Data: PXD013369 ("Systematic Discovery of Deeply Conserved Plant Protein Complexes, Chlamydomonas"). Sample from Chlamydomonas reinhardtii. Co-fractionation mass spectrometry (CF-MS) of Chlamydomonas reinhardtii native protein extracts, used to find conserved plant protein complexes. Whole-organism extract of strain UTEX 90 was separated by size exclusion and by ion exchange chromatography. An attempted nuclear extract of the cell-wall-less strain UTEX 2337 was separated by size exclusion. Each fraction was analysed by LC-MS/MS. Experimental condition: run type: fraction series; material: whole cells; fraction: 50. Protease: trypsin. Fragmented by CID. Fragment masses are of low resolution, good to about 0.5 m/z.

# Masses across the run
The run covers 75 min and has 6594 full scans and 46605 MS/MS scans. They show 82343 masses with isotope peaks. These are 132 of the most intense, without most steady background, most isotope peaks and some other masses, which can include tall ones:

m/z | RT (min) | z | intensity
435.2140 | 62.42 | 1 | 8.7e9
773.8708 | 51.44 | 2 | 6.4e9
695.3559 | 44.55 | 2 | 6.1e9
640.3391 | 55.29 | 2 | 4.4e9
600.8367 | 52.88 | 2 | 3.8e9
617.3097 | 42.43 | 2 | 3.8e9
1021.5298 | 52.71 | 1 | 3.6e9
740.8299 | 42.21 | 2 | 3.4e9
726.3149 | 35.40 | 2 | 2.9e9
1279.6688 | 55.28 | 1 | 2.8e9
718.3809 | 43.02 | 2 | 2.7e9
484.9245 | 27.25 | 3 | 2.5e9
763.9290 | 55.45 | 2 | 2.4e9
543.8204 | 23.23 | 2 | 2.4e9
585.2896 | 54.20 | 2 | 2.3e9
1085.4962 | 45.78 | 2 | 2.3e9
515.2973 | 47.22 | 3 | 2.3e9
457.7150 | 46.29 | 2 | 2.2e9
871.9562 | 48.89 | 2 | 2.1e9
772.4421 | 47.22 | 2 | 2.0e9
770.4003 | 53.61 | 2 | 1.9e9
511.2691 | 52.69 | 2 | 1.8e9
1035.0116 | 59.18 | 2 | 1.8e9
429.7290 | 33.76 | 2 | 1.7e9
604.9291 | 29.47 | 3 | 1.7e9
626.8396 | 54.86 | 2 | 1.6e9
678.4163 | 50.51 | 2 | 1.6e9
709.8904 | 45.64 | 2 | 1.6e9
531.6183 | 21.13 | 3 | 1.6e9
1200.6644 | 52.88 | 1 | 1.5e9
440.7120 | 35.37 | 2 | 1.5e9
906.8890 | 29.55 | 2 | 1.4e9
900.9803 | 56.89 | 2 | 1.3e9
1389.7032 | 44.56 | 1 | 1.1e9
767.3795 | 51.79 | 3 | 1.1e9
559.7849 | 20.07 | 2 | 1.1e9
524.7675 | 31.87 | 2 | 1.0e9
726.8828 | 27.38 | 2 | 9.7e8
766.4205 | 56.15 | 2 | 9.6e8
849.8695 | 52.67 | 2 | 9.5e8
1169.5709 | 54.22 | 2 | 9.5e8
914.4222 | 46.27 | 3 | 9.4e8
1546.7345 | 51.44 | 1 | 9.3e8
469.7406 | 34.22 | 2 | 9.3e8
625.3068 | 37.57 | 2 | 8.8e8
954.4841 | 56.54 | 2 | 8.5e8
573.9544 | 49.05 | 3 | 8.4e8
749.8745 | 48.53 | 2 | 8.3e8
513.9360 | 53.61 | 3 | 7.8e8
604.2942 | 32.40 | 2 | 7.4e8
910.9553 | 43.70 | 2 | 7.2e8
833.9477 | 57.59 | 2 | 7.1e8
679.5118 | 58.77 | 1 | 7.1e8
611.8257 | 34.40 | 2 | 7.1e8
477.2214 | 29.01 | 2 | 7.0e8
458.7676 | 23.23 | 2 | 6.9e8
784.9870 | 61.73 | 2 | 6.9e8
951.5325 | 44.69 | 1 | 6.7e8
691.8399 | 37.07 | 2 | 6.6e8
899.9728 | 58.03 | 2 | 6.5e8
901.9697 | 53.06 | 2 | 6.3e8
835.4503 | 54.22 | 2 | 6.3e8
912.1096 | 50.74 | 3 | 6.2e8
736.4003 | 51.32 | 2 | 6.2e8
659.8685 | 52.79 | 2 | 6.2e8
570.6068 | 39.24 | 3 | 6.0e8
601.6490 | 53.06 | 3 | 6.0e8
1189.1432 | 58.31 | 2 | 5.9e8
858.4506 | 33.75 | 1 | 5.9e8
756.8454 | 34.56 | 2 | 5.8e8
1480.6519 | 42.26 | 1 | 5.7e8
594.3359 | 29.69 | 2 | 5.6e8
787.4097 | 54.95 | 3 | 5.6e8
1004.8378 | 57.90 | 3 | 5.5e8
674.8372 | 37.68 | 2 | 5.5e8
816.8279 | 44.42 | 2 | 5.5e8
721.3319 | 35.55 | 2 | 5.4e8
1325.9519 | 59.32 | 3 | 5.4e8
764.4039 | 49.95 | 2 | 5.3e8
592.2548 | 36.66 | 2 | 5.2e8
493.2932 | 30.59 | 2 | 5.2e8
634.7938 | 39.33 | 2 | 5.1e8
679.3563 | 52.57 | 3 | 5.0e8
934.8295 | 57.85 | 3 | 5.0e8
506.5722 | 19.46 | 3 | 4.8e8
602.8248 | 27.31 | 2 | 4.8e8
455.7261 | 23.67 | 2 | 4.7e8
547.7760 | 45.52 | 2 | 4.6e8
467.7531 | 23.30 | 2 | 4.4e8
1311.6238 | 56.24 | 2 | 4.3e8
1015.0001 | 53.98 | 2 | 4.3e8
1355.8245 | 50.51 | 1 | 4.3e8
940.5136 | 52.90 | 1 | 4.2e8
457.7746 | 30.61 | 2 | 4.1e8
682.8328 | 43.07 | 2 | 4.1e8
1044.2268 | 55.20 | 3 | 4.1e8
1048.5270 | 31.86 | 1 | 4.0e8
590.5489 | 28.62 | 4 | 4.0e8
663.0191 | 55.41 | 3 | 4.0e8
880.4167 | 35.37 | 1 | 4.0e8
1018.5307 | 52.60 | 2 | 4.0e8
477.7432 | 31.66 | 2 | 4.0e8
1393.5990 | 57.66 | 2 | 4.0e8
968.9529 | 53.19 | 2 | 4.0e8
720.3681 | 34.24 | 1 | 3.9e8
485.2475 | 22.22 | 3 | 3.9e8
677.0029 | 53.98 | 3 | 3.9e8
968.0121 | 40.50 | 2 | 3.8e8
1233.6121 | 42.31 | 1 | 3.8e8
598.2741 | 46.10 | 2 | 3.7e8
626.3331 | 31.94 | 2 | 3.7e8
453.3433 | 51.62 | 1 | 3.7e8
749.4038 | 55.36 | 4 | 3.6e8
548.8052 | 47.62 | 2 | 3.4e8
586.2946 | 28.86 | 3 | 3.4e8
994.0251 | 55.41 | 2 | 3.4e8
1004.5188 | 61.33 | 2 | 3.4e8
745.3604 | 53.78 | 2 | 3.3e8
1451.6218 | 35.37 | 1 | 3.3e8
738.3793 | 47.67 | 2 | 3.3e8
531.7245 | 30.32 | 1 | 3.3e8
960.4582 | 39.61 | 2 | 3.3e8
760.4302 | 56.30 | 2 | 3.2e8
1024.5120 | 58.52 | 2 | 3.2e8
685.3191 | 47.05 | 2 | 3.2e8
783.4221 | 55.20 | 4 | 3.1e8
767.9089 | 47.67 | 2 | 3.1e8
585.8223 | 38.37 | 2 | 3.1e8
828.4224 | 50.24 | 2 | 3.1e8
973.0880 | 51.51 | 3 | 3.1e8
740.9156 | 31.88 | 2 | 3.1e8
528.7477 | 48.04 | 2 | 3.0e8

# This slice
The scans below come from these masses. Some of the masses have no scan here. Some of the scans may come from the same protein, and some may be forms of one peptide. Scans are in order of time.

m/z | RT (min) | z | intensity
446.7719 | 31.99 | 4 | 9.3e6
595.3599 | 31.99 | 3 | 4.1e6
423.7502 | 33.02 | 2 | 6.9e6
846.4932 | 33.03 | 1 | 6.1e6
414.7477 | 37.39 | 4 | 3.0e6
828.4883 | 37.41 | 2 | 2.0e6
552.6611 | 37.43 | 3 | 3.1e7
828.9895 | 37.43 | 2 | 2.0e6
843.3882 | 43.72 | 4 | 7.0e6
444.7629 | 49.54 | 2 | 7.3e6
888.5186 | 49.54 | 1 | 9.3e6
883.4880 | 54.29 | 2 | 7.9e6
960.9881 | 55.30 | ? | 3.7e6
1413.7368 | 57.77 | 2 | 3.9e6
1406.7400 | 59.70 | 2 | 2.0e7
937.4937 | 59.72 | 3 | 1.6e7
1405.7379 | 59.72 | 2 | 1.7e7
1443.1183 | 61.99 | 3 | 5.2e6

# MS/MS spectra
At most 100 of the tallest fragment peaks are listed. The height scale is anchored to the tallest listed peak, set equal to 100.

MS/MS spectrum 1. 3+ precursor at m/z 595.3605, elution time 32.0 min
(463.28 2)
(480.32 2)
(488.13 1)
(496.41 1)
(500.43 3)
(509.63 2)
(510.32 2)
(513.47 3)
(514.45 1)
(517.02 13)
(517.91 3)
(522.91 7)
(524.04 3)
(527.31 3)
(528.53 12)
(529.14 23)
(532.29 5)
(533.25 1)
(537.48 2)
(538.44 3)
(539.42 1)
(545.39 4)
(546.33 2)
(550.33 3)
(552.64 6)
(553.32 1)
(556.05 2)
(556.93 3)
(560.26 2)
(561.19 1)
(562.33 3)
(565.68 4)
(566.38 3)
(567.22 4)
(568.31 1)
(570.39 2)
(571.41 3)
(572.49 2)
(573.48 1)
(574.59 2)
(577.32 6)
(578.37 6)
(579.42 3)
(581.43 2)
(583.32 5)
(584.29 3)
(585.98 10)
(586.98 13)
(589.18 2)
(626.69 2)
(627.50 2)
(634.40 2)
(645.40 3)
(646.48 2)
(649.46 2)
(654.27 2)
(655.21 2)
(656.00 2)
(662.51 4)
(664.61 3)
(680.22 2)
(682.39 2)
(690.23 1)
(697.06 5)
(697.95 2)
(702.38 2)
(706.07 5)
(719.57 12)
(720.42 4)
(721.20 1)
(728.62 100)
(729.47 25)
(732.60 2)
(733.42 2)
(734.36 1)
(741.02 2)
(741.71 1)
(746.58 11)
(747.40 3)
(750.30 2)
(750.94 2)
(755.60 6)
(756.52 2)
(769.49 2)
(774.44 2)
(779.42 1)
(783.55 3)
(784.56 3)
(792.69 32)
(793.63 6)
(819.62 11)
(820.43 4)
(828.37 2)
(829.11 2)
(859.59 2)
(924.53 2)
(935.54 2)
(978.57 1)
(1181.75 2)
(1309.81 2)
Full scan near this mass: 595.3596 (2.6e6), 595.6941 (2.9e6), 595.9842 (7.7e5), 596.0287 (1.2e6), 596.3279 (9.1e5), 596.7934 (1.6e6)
Peak labels: 463.28 = b8²⁺, 529.14 = y14³⁺, 532.29 = y5, 533.25 = y5 iso1, 570.39 = b10²⁺, 645.40 = y6, 654.27 = b6, 662.51 = b12²⁺, 706.07 = b13²⁺, 719.57 = y13-H2O²⁺, 728.62 = y13²⁺, 746.58 = b14-H2O²⁺, 755.60 = b14²⁺, 792.69 = y14²⁺, 819.62 = b15²⁺, 859.59 = y8
Peptide call: SIKPLDRDTLLASVKK
Reliability: very high, 99%

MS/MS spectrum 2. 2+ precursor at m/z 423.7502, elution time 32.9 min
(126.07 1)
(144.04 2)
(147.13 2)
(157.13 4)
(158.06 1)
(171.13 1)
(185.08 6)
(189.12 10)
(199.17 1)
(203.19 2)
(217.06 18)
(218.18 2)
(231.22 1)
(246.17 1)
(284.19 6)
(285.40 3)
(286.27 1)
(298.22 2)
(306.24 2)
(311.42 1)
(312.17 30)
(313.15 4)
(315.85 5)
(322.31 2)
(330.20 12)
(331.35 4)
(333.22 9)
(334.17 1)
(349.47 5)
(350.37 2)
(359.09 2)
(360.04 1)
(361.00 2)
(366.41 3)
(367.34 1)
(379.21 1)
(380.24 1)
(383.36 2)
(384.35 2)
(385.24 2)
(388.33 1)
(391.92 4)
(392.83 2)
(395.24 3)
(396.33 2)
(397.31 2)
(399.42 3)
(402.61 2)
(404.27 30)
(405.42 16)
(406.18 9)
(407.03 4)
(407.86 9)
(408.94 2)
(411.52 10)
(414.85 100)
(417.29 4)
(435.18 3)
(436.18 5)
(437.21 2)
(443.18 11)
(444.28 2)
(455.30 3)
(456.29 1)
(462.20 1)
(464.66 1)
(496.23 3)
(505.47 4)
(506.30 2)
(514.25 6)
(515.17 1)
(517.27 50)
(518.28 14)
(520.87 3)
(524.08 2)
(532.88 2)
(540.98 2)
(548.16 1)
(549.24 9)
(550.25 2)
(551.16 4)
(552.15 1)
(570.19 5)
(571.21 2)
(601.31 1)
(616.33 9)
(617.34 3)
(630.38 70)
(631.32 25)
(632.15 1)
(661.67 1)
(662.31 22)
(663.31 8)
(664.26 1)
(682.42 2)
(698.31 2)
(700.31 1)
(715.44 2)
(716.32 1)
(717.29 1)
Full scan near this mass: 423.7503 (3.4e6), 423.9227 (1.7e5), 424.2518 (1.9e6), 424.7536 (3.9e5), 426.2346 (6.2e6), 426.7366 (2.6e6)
Peak labels: 189.12 = a2, 217.06 = b2, 312.17 = b3-H2O, 330.20 = b3, 333.22 = y3, 404.27 = y4, 414.85 = parent-H2O²⁺, 443.18 = b4, 444.28 = b4 iso1, 496.23 = b5-H2O, 514.25 = b5, 515.17 = b5 iso1, 517.27 = y5, 518.28 = y5 iso1, 630.38 = y6, 631.32 = y6 iso1
Peptide call: DTLLASVK
Reliability: very high, 99%

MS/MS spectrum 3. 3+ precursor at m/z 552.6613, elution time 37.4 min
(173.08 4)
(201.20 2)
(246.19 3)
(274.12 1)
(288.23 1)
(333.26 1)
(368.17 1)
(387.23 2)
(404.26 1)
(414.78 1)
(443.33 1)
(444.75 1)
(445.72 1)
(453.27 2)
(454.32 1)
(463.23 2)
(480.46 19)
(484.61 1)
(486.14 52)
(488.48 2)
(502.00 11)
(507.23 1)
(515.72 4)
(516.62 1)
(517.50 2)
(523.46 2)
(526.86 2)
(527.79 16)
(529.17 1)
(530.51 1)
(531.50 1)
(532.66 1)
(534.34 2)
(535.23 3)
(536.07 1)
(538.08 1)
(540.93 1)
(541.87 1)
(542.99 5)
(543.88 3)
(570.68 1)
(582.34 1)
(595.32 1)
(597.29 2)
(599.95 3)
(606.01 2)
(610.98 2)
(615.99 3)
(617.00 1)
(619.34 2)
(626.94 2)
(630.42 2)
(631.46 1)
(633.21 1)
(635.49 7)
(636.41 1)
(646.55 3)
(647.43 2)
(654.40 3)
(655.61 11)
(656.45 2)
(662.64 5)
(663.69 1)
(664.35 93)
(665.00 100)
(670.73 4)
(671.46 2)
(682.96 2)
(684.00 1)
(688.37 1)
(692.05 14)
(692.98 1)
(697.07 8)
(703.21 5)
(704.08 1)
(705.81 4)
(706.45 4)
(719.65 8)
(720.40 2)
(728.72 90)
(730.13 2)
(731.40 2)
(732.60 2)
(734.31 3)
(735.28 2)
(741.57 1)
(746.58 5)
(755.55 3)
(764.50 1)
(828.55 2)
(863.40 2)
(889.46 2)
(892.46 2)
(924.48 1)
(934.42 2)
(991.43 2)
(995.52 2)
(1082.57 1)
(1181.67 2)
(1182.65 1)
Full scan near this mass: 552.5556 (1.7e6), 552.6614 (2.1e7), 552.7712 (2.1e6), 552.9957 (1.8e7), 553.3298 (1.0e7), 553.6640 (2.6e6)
Against scan 1, this peptide measures about 128.10 Da lighter. Recurring here: that scan's b6, b12²⁺, b13²⁺ and b14²⁺. Shifted by that mass, divided by the ion's charge: that scan's y8 to 731.40 (y7 here), y13²⁺ to 664.35 (y12²⁺ here), y14²⁺ to 728.72 (y13²⁺ here), y14³⁺ to 486.14 (y13³⁺ here).
Peak labels: 173.08 = a2, 246.19 = y2, 486.14 = y13³⁺, 502.00 = y9²⁺, 615.99 = y11²⁺, 654.40 = b6, 655.61 = y12-H2O²⁺, 662.64 = b12²⁺, 664.35 = y12²⁺, 697.07 = b13-H2O²⁺, 705.81 = b13²⁺, 728.72 = y13²⁺, 731.40 = y7, 746.58 = b14-H2O²⁺, 755.55 = b14²⁺
Peptide call: SIKPLDRDTLLASVK
Reliability: very high, 99%

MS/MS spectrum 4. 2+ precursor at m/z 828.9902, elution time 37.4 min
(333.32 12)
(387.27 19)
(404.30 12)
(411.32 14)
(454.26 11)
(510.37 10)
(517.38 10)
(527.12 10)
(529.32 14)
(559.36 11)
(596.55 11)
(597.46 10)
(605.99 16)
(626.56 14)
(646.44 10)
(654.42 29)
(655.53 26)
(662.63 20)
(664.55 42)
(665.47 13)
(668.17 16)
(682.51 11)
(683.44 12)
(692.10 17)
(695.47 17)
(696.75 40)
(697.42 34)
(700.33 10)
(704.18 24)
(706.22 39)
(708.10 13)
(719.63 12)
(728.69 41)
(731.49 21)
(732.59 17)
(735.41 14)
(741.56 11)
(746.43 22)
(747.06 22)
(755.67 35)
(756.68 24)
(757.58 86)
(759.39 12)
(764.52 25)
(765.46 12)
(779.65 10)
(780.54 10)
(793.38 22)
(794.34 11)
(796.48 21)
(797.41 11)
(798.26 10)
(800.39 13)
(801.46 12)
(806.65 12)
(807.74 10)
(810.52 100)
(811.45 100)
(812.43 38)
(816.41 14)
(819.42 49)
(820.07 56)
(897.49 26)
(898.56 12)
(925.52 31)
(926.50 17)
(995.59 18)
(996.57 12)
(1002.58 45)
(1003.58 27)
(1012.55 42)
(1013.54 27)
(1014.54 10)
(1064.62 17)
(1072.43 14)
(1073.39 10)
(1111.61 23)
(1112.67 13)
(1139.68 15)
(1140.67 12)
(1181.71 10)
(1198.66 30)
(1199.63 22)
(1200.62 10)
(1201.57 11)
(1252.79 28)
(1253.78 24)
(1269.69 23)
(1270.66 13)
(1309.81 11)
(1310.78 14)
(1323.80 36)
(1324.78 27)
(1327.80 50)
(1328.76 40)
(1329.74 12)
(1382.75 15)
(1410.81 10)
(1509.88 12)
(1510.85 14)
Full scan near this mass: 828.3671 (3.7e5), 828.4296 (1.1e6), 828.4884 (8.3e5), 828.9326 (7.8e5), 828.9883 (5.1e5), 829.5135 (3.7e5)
Peak labels: 333.32 = y3, 387.27 = y4-NH3, 404.30 = y4, 517.38 = y5, 559.36 = y10²⁺, 654.42 = b6, 664.55 = y12²⁺, 706.22 = b13²⁺, 728.69 = y13²⁺, 731.49 = y7, 755.67 = b14²⁺, 810.52 = b7, 819.42 = parent-H2O²⁺, 925.52 = b8, 926.50 = b8 iso1, 1002.58 = y9, 1003.58 = y9 iso1, 1139.68 = b10, 1140.67 = b10 iso1, 1252.79 = b11, 1253.78 = b11 iso1, 1309.81 = y12-H2O, 1310.78 = y12-NH3, 1323.80 = b12, 1324.78 = b12 iso1, 1327.80 = y12, 1328.76 = y12 iso1, 1410.81 = b13, 1509.88 = b14
Peptide call: SIKPLDRDTLLASVK isolated at M+1
Reliability: very high, 99%

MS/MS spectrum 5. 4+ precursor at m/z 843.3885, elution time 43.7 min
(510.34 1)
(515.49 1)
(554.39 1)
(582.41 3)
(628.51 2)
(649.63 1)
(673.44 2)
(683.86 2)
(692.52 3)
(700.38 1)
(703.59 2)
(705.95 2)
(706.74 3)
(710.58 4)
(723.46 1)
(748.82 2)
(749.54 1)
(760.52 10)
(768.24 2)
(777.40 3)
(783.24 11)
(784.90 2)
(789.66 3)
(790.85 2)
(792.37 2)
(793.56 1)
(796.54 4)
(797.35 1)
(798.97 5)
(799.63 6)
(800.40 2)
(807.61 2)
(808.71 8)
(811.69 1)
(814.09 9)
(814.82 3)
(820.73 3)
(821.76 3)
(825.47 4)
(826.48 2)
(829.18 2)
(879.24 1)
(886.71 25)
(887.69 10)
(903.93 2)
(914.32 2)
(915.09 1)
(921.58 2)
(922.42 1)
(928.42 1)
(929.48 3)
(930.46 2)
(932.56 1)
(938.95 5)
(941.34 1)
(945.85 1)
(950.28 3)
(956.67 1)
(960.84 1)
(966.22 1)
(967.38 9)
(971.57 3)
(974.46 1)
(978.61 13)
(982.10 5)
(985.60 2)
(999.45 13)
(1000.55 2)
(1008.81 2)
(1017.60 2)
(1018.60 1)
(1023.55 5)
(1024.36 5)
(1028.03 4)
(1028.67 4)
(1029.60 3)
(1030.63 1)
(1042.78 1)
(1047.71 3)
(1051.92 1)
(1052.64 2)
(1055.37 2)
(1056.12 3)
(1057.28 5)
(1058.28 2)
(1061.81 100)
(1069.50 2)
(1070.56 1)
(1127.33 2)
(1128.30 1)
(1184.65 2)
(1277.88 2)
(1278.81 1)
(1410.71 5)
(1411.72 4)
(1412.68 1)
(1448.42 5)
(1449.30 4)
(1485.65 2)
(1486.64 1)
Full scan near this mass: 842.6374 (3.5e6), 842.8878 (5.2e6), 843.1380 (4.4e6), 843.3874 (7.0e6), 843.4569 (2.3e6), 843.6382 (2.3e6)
Peak labels: nothing assigned
Peptide call: unknown

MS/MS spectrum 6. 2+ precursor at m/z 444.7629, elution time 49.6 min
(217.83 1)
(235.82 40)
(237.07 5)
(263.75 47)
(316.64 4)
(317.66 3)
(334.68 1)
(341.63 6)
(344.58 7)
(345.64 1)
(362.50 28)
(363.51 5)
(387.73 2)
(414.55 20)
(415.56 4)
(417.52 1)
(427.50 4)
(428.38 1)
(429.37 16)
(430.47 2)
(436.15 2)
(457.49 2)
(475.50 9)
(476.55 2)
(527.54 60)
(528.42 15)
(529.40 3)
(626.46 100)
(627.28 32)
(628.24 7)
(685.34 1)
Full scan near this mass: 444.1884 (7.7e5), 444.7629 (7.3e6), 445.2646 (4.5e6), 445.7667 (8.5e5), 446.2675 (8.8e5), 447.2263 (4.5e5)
Peak labels: 344.58 = b3-H2O, 362.50 = b3, 363.51 = b3 iso1, 414.55 = y4, 415.56 = y4 iso1, 457.49 = b4-H2O, 475.50 = b4, 476.55 = b4 iso1, 527.54 = y5, 528.42 = y5 iso1, 626.46 = y6, 627.28 = y6 iso1
Peptide call: DFVLPIGK
Reliability: very high, 99%

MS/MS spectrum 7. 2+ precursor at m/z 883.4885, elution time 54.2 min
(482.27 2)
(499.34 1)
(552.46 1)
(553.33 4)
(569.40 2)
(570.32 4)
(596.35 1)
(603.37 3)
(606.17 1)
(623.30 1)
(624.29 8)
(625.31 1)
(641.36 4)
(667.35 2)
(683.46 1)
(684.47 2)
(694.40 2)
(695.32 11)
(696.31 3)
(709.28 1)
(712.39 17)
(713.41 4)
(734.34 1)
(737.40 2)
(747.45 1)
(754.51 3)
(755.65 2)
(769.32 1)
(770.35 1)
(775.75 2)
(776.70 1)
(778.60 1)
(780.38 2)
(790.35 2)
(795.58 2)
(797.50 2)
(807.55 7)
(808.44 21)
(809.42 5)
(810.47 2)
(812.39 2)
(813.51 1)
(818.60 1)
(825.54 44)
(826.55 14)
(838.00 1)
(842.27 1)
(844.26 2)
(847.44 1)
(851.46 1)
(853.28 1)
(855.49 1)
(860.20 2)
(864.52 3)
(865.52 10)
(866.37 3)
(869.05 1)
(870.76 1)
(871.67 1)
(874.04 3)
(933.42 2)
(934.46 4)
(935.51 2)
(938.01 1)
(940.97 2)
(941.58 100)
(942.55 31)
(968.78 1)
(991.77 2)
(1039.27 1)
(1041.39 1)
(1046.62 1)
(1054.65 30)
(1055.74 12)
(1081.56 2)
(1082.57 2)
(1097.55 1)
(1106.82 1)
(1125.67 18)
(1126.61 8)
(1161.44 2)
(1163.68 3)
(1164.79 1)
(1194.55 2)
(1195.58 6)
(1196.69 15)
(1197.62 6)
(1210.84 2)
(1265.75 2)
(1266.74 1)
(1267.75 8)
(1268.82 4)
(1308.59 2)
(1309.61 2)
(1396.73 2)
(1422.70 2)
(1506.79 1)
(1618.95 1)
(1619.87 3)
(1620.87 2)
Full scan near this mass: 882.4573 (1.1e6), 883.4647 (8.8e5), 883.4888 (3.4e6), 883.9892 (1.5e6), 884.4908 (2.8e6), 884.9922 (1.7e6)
Peak labels: 553.33 = b6-NH3, 570.32 = b6, 603.37 = y5, 624.29 = b7-NH3, 625.31 = b7-NH3 iso1, 641.36 = b7, 695.32 = b8-NH3, 696.31 = b8-NH3 iso1, 712.39 = b8, 713.41 = b8 iso1, 797.50 = a9, 807.55 = b9-H2O, 808.44 = b9-NH3, 809.42 = b9-NH3 iso1, 825.54 = b9, 941.58 = y8, 942.55 = y8 iso1, 1054.65 = y9, 1055.74 = y9 iso1, 1125.67 = y10, 1126.61 = y10 iso1, 1163.68 = b12, 1164.79 = b12 iso1, 1196.69 = y11, 1197.62 = y11 iso1, 1267.75 = y12, 1268.82 = y12 iso1, 1396.73 = y13, 1619.87 = b16, 1620.87 = b16 iso1
Peptide call: AANLEAAALPQIDDIIK
Reliability: very high, 99%

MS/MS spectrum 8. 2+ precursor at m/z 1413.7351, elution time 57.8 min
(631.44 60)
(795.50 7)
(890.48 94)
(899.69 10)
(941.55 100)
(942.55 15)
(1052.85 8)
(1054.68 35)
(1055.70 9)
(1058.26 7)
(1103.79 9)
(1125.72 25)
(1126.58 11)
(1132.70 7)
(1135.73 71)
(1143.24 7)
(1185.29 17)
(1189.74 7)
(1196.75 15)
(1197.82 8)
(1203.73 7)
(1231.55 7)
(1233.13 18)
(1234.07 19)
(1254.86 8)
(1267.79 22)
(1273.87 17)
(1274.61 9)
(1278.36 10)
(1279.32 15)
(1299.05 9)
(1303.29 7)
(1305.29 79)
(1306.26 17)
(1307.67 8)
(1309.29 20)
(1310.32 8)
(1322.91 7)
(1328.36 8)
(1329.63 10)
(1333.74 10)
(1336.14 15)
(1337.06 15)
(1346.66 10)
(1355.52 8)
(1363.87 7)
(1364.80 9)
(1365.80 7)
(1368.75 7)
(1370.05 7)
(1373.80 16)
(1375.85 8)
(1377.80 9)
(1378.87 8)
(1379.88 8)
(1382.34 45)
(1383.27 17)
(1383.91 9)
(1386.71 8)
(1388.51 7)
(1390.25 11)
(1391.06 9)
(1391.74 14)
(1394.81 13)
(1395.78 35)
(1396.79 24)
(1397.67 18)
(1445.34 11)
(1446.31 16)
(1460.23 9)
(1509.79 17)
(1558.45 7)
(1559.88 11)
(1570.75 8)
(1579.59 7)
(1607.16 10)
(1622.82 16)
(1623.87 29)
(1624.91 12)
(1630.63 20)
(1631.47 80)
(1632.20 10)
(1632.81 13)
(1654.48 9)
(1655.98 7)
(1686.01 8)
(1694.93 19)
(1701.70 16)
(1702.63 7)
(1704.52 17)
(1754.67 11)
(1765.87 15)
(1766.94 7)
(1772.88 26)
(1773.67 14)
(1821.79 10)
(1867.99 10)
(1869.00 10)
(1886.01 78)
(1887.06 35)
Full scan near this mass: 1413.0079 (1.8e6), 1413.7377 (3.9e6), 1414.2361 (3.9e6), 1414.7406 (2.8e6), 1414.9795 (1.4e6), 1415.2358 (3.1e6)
Against scan 7, this peptide measures about 1060.49 Da heavier. The peaks in common include that scan's y8, y9, y10, y11, y12 and y13. Shifted by that mass: scan 7's b7 to 1701.70 (b17 here), b8 to 1772.88 (b18 here), b9 to 1886.01 (b19 here).
Peak labels: 941.55 = y8, 942.55 = y8 iso1, 1054.68 = y9, 1055.70 = y9 iso1, 1125.72 = y10, 1126.58 = y10 iso1, 1132.70 = b11, 1135.73 = y21²⁺, 1185.29 = y22²⁺, 1196.75 = y11, 1197.82 = y11 iso1, 1203.73 = b12, 1267.79 = y12, 1379.88 = y13-NH3, 1396.79 = y13, 1397.67 = y13 iso1, 1509.79 = y14, 1559.88 = b15, 1623.87 = y15, 1624.91 = y15 iso1, 1694.93 = y16, 1701.70 = b17, 1702.63 = b17 iso1, 1765.87 = y17, 1766.94 = y17 iso1, 1772.88 = b18, 1867.99 = b19-H2O, 1869.00 = b19-H2O iso1, 1886.01 = b19, 1887.06 = b19 iso1
Peptide call: VTGAEVPM[Oxidation]PYAANLEAAALPQIDDIIK
Reliability: very high, 99%

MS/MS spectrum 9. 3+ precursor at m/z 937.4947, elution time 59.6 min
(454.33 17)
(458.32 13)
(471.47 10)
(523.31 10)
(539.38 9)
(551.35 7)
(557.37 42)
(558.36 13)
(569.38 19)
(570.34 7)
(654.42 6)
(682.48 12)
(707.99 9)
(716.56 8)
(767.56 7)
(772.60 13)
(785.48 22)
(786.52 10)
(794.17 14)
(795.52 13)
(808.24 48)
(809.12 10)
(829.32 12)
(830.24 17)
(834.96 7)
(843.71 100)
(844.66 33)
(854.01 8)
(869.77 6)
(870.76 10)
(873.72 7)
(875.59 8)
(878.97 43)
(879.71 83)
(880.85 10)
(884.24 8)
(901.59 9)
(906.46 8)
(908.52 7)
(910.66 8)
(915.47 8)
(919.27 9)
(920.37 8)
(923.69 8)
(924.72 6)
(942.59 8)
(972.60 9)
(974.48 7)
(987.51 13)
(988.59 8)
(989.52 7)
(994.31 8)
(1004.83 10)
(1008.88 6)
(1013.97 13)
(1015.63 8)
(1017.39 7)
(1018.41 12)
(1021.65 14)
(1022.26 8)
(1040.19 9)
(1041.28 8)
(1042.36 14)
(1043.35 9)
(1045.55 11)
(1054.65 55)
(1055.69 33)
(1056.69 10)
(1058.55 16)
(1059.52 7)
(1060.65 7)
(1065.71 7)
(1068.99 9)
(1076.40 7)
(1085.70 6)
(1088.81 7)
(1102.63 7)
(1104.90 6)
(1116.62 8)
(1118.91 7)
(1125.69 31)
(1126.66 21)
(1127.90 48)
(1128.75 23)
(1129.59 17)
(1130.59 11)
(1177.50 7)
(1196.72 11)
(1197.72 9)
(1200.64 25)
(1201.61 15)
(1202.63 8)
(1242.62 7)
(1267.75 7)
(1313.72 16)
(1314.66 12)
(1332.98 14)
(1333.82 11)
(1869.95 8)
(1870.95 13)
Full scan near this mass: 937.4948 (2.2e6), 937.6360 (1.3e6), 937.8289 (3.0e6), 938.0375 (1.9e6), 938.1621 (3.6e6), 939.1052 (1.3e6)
Compared with scan 8, the neutral mass is about 15.99 Da lighter. Shared peaks include that scan's y9, y10, y11 and y12. Moved by the same mass, divided by the ion's charge: that scan's b11 to 1116.62, b19 to 1869.95, y21²⁺ to 1127.90.
Peak labels: 458.32 = b5, 539.38 = b6-H2O, 557.37 = b6, 558.36 = b6 iso1, 654.42 = b7, 707.99 = b14²⁺, 716.56 = y6, 772.60 = b15²⁺, 785.48 = b8, 786.52 = b8 iso1, 808.24 = b16²⁺, 843.71 = b17²⁺, 878.97 = b18²⁺, 1013.97 = y19²⁺, 1045.55 = b10, 1054.65 = y9, 1055.69 = y9 iso1, 1104.90 = b22²⁺, 1116.62 = b11, 1125.69 = y10, 1126.66 = y10 iso1, 1127.90 = y21²⁺, 1196.72 = y11, 1197.72 = y11 iso1, 1267.75 = y12, 1332.98 = b26²⁺, 1869.95 = b19
Peptide call: VTGAEVPMPYAANLEAAALPQIDDIIK
Reliability: very high, 99%

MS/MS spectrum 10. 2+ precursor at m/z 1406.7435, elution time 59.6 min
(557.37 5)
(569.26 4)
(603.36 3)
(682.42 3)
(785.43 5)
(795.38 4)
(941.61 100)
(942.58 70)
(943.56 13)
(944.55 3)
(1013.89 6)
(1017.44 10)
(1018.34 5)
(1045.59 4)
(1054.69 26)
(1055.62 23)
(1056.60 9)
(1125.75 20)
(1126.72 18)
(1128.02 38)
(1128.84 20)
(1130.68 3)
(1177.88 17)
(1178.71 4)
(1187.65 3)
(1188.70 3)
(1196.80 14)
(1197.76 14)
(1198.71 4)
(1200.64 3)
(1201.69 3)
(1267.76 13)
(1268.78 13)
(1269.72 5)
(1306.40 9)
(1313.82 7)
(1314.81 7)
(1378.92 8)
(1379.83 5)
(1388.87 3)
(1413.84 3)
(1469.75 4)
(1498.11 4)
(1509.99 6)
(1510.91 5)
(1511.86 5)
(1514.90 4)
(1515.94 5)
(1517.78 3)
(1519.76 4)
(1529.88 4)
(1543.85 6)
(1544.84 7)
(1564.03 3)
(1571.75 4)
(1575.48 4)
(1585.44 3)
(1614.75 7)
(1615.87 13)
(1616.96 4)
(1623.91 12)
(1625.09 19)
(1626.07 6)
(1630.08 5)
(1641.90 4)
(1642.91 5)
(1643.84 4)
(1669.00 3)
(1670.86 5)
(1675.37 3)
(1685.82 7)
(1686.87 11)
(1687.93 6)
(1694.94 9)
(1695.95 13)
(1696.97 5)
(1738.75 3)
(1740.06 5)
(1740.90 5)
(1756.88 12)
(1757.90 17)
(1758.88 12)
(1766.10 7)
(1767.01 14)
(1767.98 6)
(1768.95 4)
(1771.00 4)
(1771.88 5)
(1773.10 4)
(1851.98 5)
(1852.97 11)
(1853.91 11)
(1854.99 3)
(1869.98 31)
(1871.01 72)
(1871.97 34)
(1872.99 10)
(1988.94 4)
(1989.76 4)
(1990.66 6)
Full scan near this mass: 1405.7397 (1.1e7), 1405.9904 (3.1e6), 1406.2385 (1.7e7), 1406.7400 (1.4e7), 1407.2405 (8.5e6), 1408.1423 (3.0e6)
Peak labels: 557.37 = b6, 603.36 = y5, 785.43 = b8, 941.61 = y8, 942.58 = y8 iso1, 1017.44 = a10, 1045.59 = b10, 1054.69 = y9, 1125.75 = y10, 1128.02 = y21²⁺, 1177.88 = y22²⁺, 1187.65 = b12, 1196.80 = y11, 1267.76 = y12, 1268.78 = y24-H2O²⁺, 1306.40 = y25²⁺, 1378.92 = y13-H2O, 1509.99 = y14, 1510.91 = y14 iso1, 1544.84 = b15, 1615.87 = b16, 1616.96 = b16 iso1, 1625.09 = y15, 1626.07 = y15 iso1, 1686.87 = b17, 1687.93 = b17 iso1, 1695.95 = y16, 1696.97 = y16 iso1, 1757.90 = b18, 1758.88 = b18 iso1, 1767.01 = y17, 1767.98 = y17 iso1, 1852.97 = b19-H2O, 1853.91 = b19-H2O iso1, 1871.01 = b19, 1871.97 = b19 iso1
Peptide call: VTGAEVPMPYAAN[Deamidated]LEAAALPQIDDIIK isolated at M+1
Reliability: low, 45%
Lower-ranked matches: VTGAEVPMPYAANLEAAALPQIDDIIK isolated at M+2 (low, 40%)
Deamidation and a 13C precursor both add about 1 Da.

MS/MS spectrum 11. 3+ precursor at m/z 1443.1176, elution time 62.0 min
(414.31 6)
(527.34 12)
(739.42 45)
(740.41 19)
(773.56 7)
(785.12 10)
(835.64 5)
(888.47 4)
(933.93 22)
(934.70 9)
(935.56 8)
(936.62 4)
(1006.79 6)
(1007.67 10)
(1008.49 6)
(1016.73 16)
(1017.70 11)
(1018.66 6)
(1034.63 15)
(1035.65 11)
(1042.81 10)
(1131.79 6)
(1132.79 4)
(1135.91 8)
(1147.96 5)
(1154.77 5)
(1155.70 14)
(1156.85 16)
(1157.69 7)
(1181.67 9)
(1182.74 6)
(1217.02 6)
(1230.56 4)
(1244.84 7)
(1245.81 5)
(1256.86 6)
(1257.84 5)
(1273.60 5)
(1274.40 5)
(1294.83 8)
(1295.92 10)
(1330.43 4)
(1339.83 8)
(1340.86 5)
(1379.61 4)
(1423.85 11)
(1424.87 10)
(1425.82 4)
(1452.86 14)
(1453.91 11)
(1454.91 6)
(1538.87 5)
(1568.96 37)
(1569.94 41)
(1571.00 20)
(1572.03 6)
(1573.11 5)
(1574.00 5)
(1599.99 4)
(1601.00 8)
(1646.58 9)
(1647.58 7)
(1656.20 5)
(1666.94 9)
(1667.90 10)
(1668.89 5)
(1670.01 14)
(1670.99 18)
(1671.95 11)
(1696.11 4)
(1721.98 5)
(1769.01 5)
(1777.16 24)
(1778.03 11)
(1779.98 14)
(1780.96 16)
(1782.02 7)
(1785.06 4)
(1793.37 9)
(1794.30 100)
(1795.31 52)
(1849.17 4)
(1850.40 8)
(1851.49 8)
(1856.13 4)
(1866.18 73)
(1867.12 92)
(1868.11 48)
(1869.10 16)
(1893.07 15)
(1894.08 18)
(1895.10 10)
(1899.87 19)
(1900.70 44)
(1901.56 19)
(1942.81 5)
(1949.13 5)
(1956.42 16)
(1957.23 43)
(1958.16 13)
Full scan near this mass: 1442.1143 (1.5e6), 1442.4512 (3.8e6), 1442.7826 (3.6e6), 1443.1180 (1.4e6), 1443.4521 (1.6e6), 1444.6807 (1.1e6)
Peak labels: 414.31 = y4, 527.34 = b5 or y5, 739.42 = b7, 740.41 = b7 iso1, 773.56 = y7, 785.12 = y14²⁺, 835.64 = y15²⁺, 888.47 = y8, 1016.73 = y9, 1017.70 = y9 iso1, 1034.63 = b10, 1035.65 = b10 iso1, 1042.81 = y19²⁺, 1131.79 = y10, 1132.79 = y10 iso1, 1135.91 = y21²⁺, 1181.67 = b11, 1182.74 = b11 iso1, 1244.84 = y11, 1245.81 = y11 iso1, 1294.83 = b12, 1330.43 = y24²⁺, 1423.85 = b13, 1424.87 = b13 iso1, 1568.96 = y14, 1569.94 = y14 iso1, 1646.58 = y29²⁺ or b30-H2O²⁺, 1666.94 = b15, 1667.90 = b15 iso1, 1670.01 = y15, 1670.99 = y15 iso1, 1696.11 = y30²⁺, 1769.01 = y16, 1777.16 = b32²⁺, 1779.98 = b16, 1780.96 = b16 iso1, 1785.06 = y32-H2O²⁺, 1794.30 = y32²⁺, 1849.17 = y17-NH3, 1850.40 = b33²⁺, 1866.18 = y17, 1867.12 = y17 iso1, 1893.07 = b17, 1894.08 = b17 iso1, 1899.87 = b34²⁺ or y34²⁺, 1956.42 = b35²⁺
Peptide call: AAIRDPDPVVFLENEILYGQ[Deamidated]AFPVTPQVLDKDFVLPIGK isolated at M+2
Reliability: low, 40%
Lower-ranked matches: AAIRDPDPVVFLEN[Deamidated]EILYGQAFPVTPQVLDKDFVLPIGK isolated at M+2 (very low, 30%); AAIRDPDPVVFLENEILYGQAFPVTPQ[Deamidated]VLDKDFVLPIGK isolated at M+2 (very low, 15%)

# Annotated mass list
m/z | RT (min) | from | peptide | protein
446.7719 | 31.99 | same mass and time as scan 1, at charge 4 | SIKPLDRDTLLASVKK | Pyruvate dehydrogenase E1 component subunit beta (A8JBC6)
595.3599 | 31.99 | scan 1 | SIKPLDRDTLLASVKK | Pyruvate dehydrogenase E1 component subunit beta (A8JBC6)
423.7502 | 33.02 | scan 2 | DTLLASVK | Pyruvate dehydrogenase E1 component subunit beta (A8JBC6)
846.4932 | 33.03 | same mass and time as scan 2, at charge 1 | DTLLASVK | Pyruvate dehydrogenase E1 component subunit beta (A8JBC6)
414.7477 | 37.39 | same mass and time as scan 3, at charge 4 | SIKPLDRDTLLASVK | Pyruvate dehydrogenase E1 component subunit beta (A8JBC6)
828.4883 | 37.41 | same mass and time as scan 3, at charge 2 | SIKPLDRDTLLASVK | Pyruvate dehydrogenase E1 component subunit beta (A8JBC6)
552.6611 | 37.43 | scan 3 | SIKPLDRDTLLASVK | Pyruvate dehydrogenase E1 component subunit beta (A8JBC6)
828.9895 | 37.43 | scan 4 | SIKPLDRDTLLASVK isolated at M+1 | Pyruvate dehydrogenase E1 component subunit beta (A8JBC6)
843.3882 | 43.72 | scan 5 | not assigned | -
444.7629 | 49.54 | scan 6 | DFVLPIGK | Pyruvate dehydrogenase E1 component subunit beta (A8JBC6)
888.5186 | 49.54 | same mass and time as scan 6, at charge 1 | DFVLPIGK | Pyruvate dehydrogenase E1 component subunit beta (A8JBC6)
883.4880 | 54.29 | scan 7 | AANLEAAALPQIDDIIK | Pyruvate dehydrogenase E1 component subunit beta (A8JBC6)
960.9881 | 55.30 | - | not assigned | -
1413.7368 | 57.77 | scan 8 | VTGAEVPM[Oxidation]PYAANLEAAALPQIDDIIK | Pyruvate dehydrogenase E1 component subunit beta (A8JBC6)
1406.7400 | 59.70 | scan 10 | VTGAEVPMPYAAN[Deamidated]LEAAALPQIDDIIK isolated at M+1 (uncertain) | Pyruvate dehydrogenase E1 component subunit beta (A8JBC6)
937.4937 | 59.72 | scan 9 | VTGAEVPMPYAANLEAAALPQIDDIIK | Pyruvate dehydrogenase E1 component subunit beta (A8JBC6)
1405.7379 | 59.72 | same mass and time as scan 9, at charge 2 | VTGAEVPMPYAANLEAAALPQIDDIIK | Pyruvate dehydrogenase E1 component subunit beta (A8JBC6)
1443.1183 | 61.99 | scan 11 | AAIRDPDPVVFLENEILYGQ[Deamidated]AFPVTPQVLDKDFVLPIGK isolated at M+2 (uncertain) | Pyruvate dehydrogenase E1 component subunit beta (A8JBC6)

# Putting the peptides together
- Scans 1, 2, 3, 4, 6, 7, 8, 9, 10 and 11: 7 peptides of Pyruvate dehydrogenase E1 component subunit beta (CHLRE_16g677026v5, A8JBC6). These scans cover residues 186-224, 267-282 and 321-347 of its 353 residues.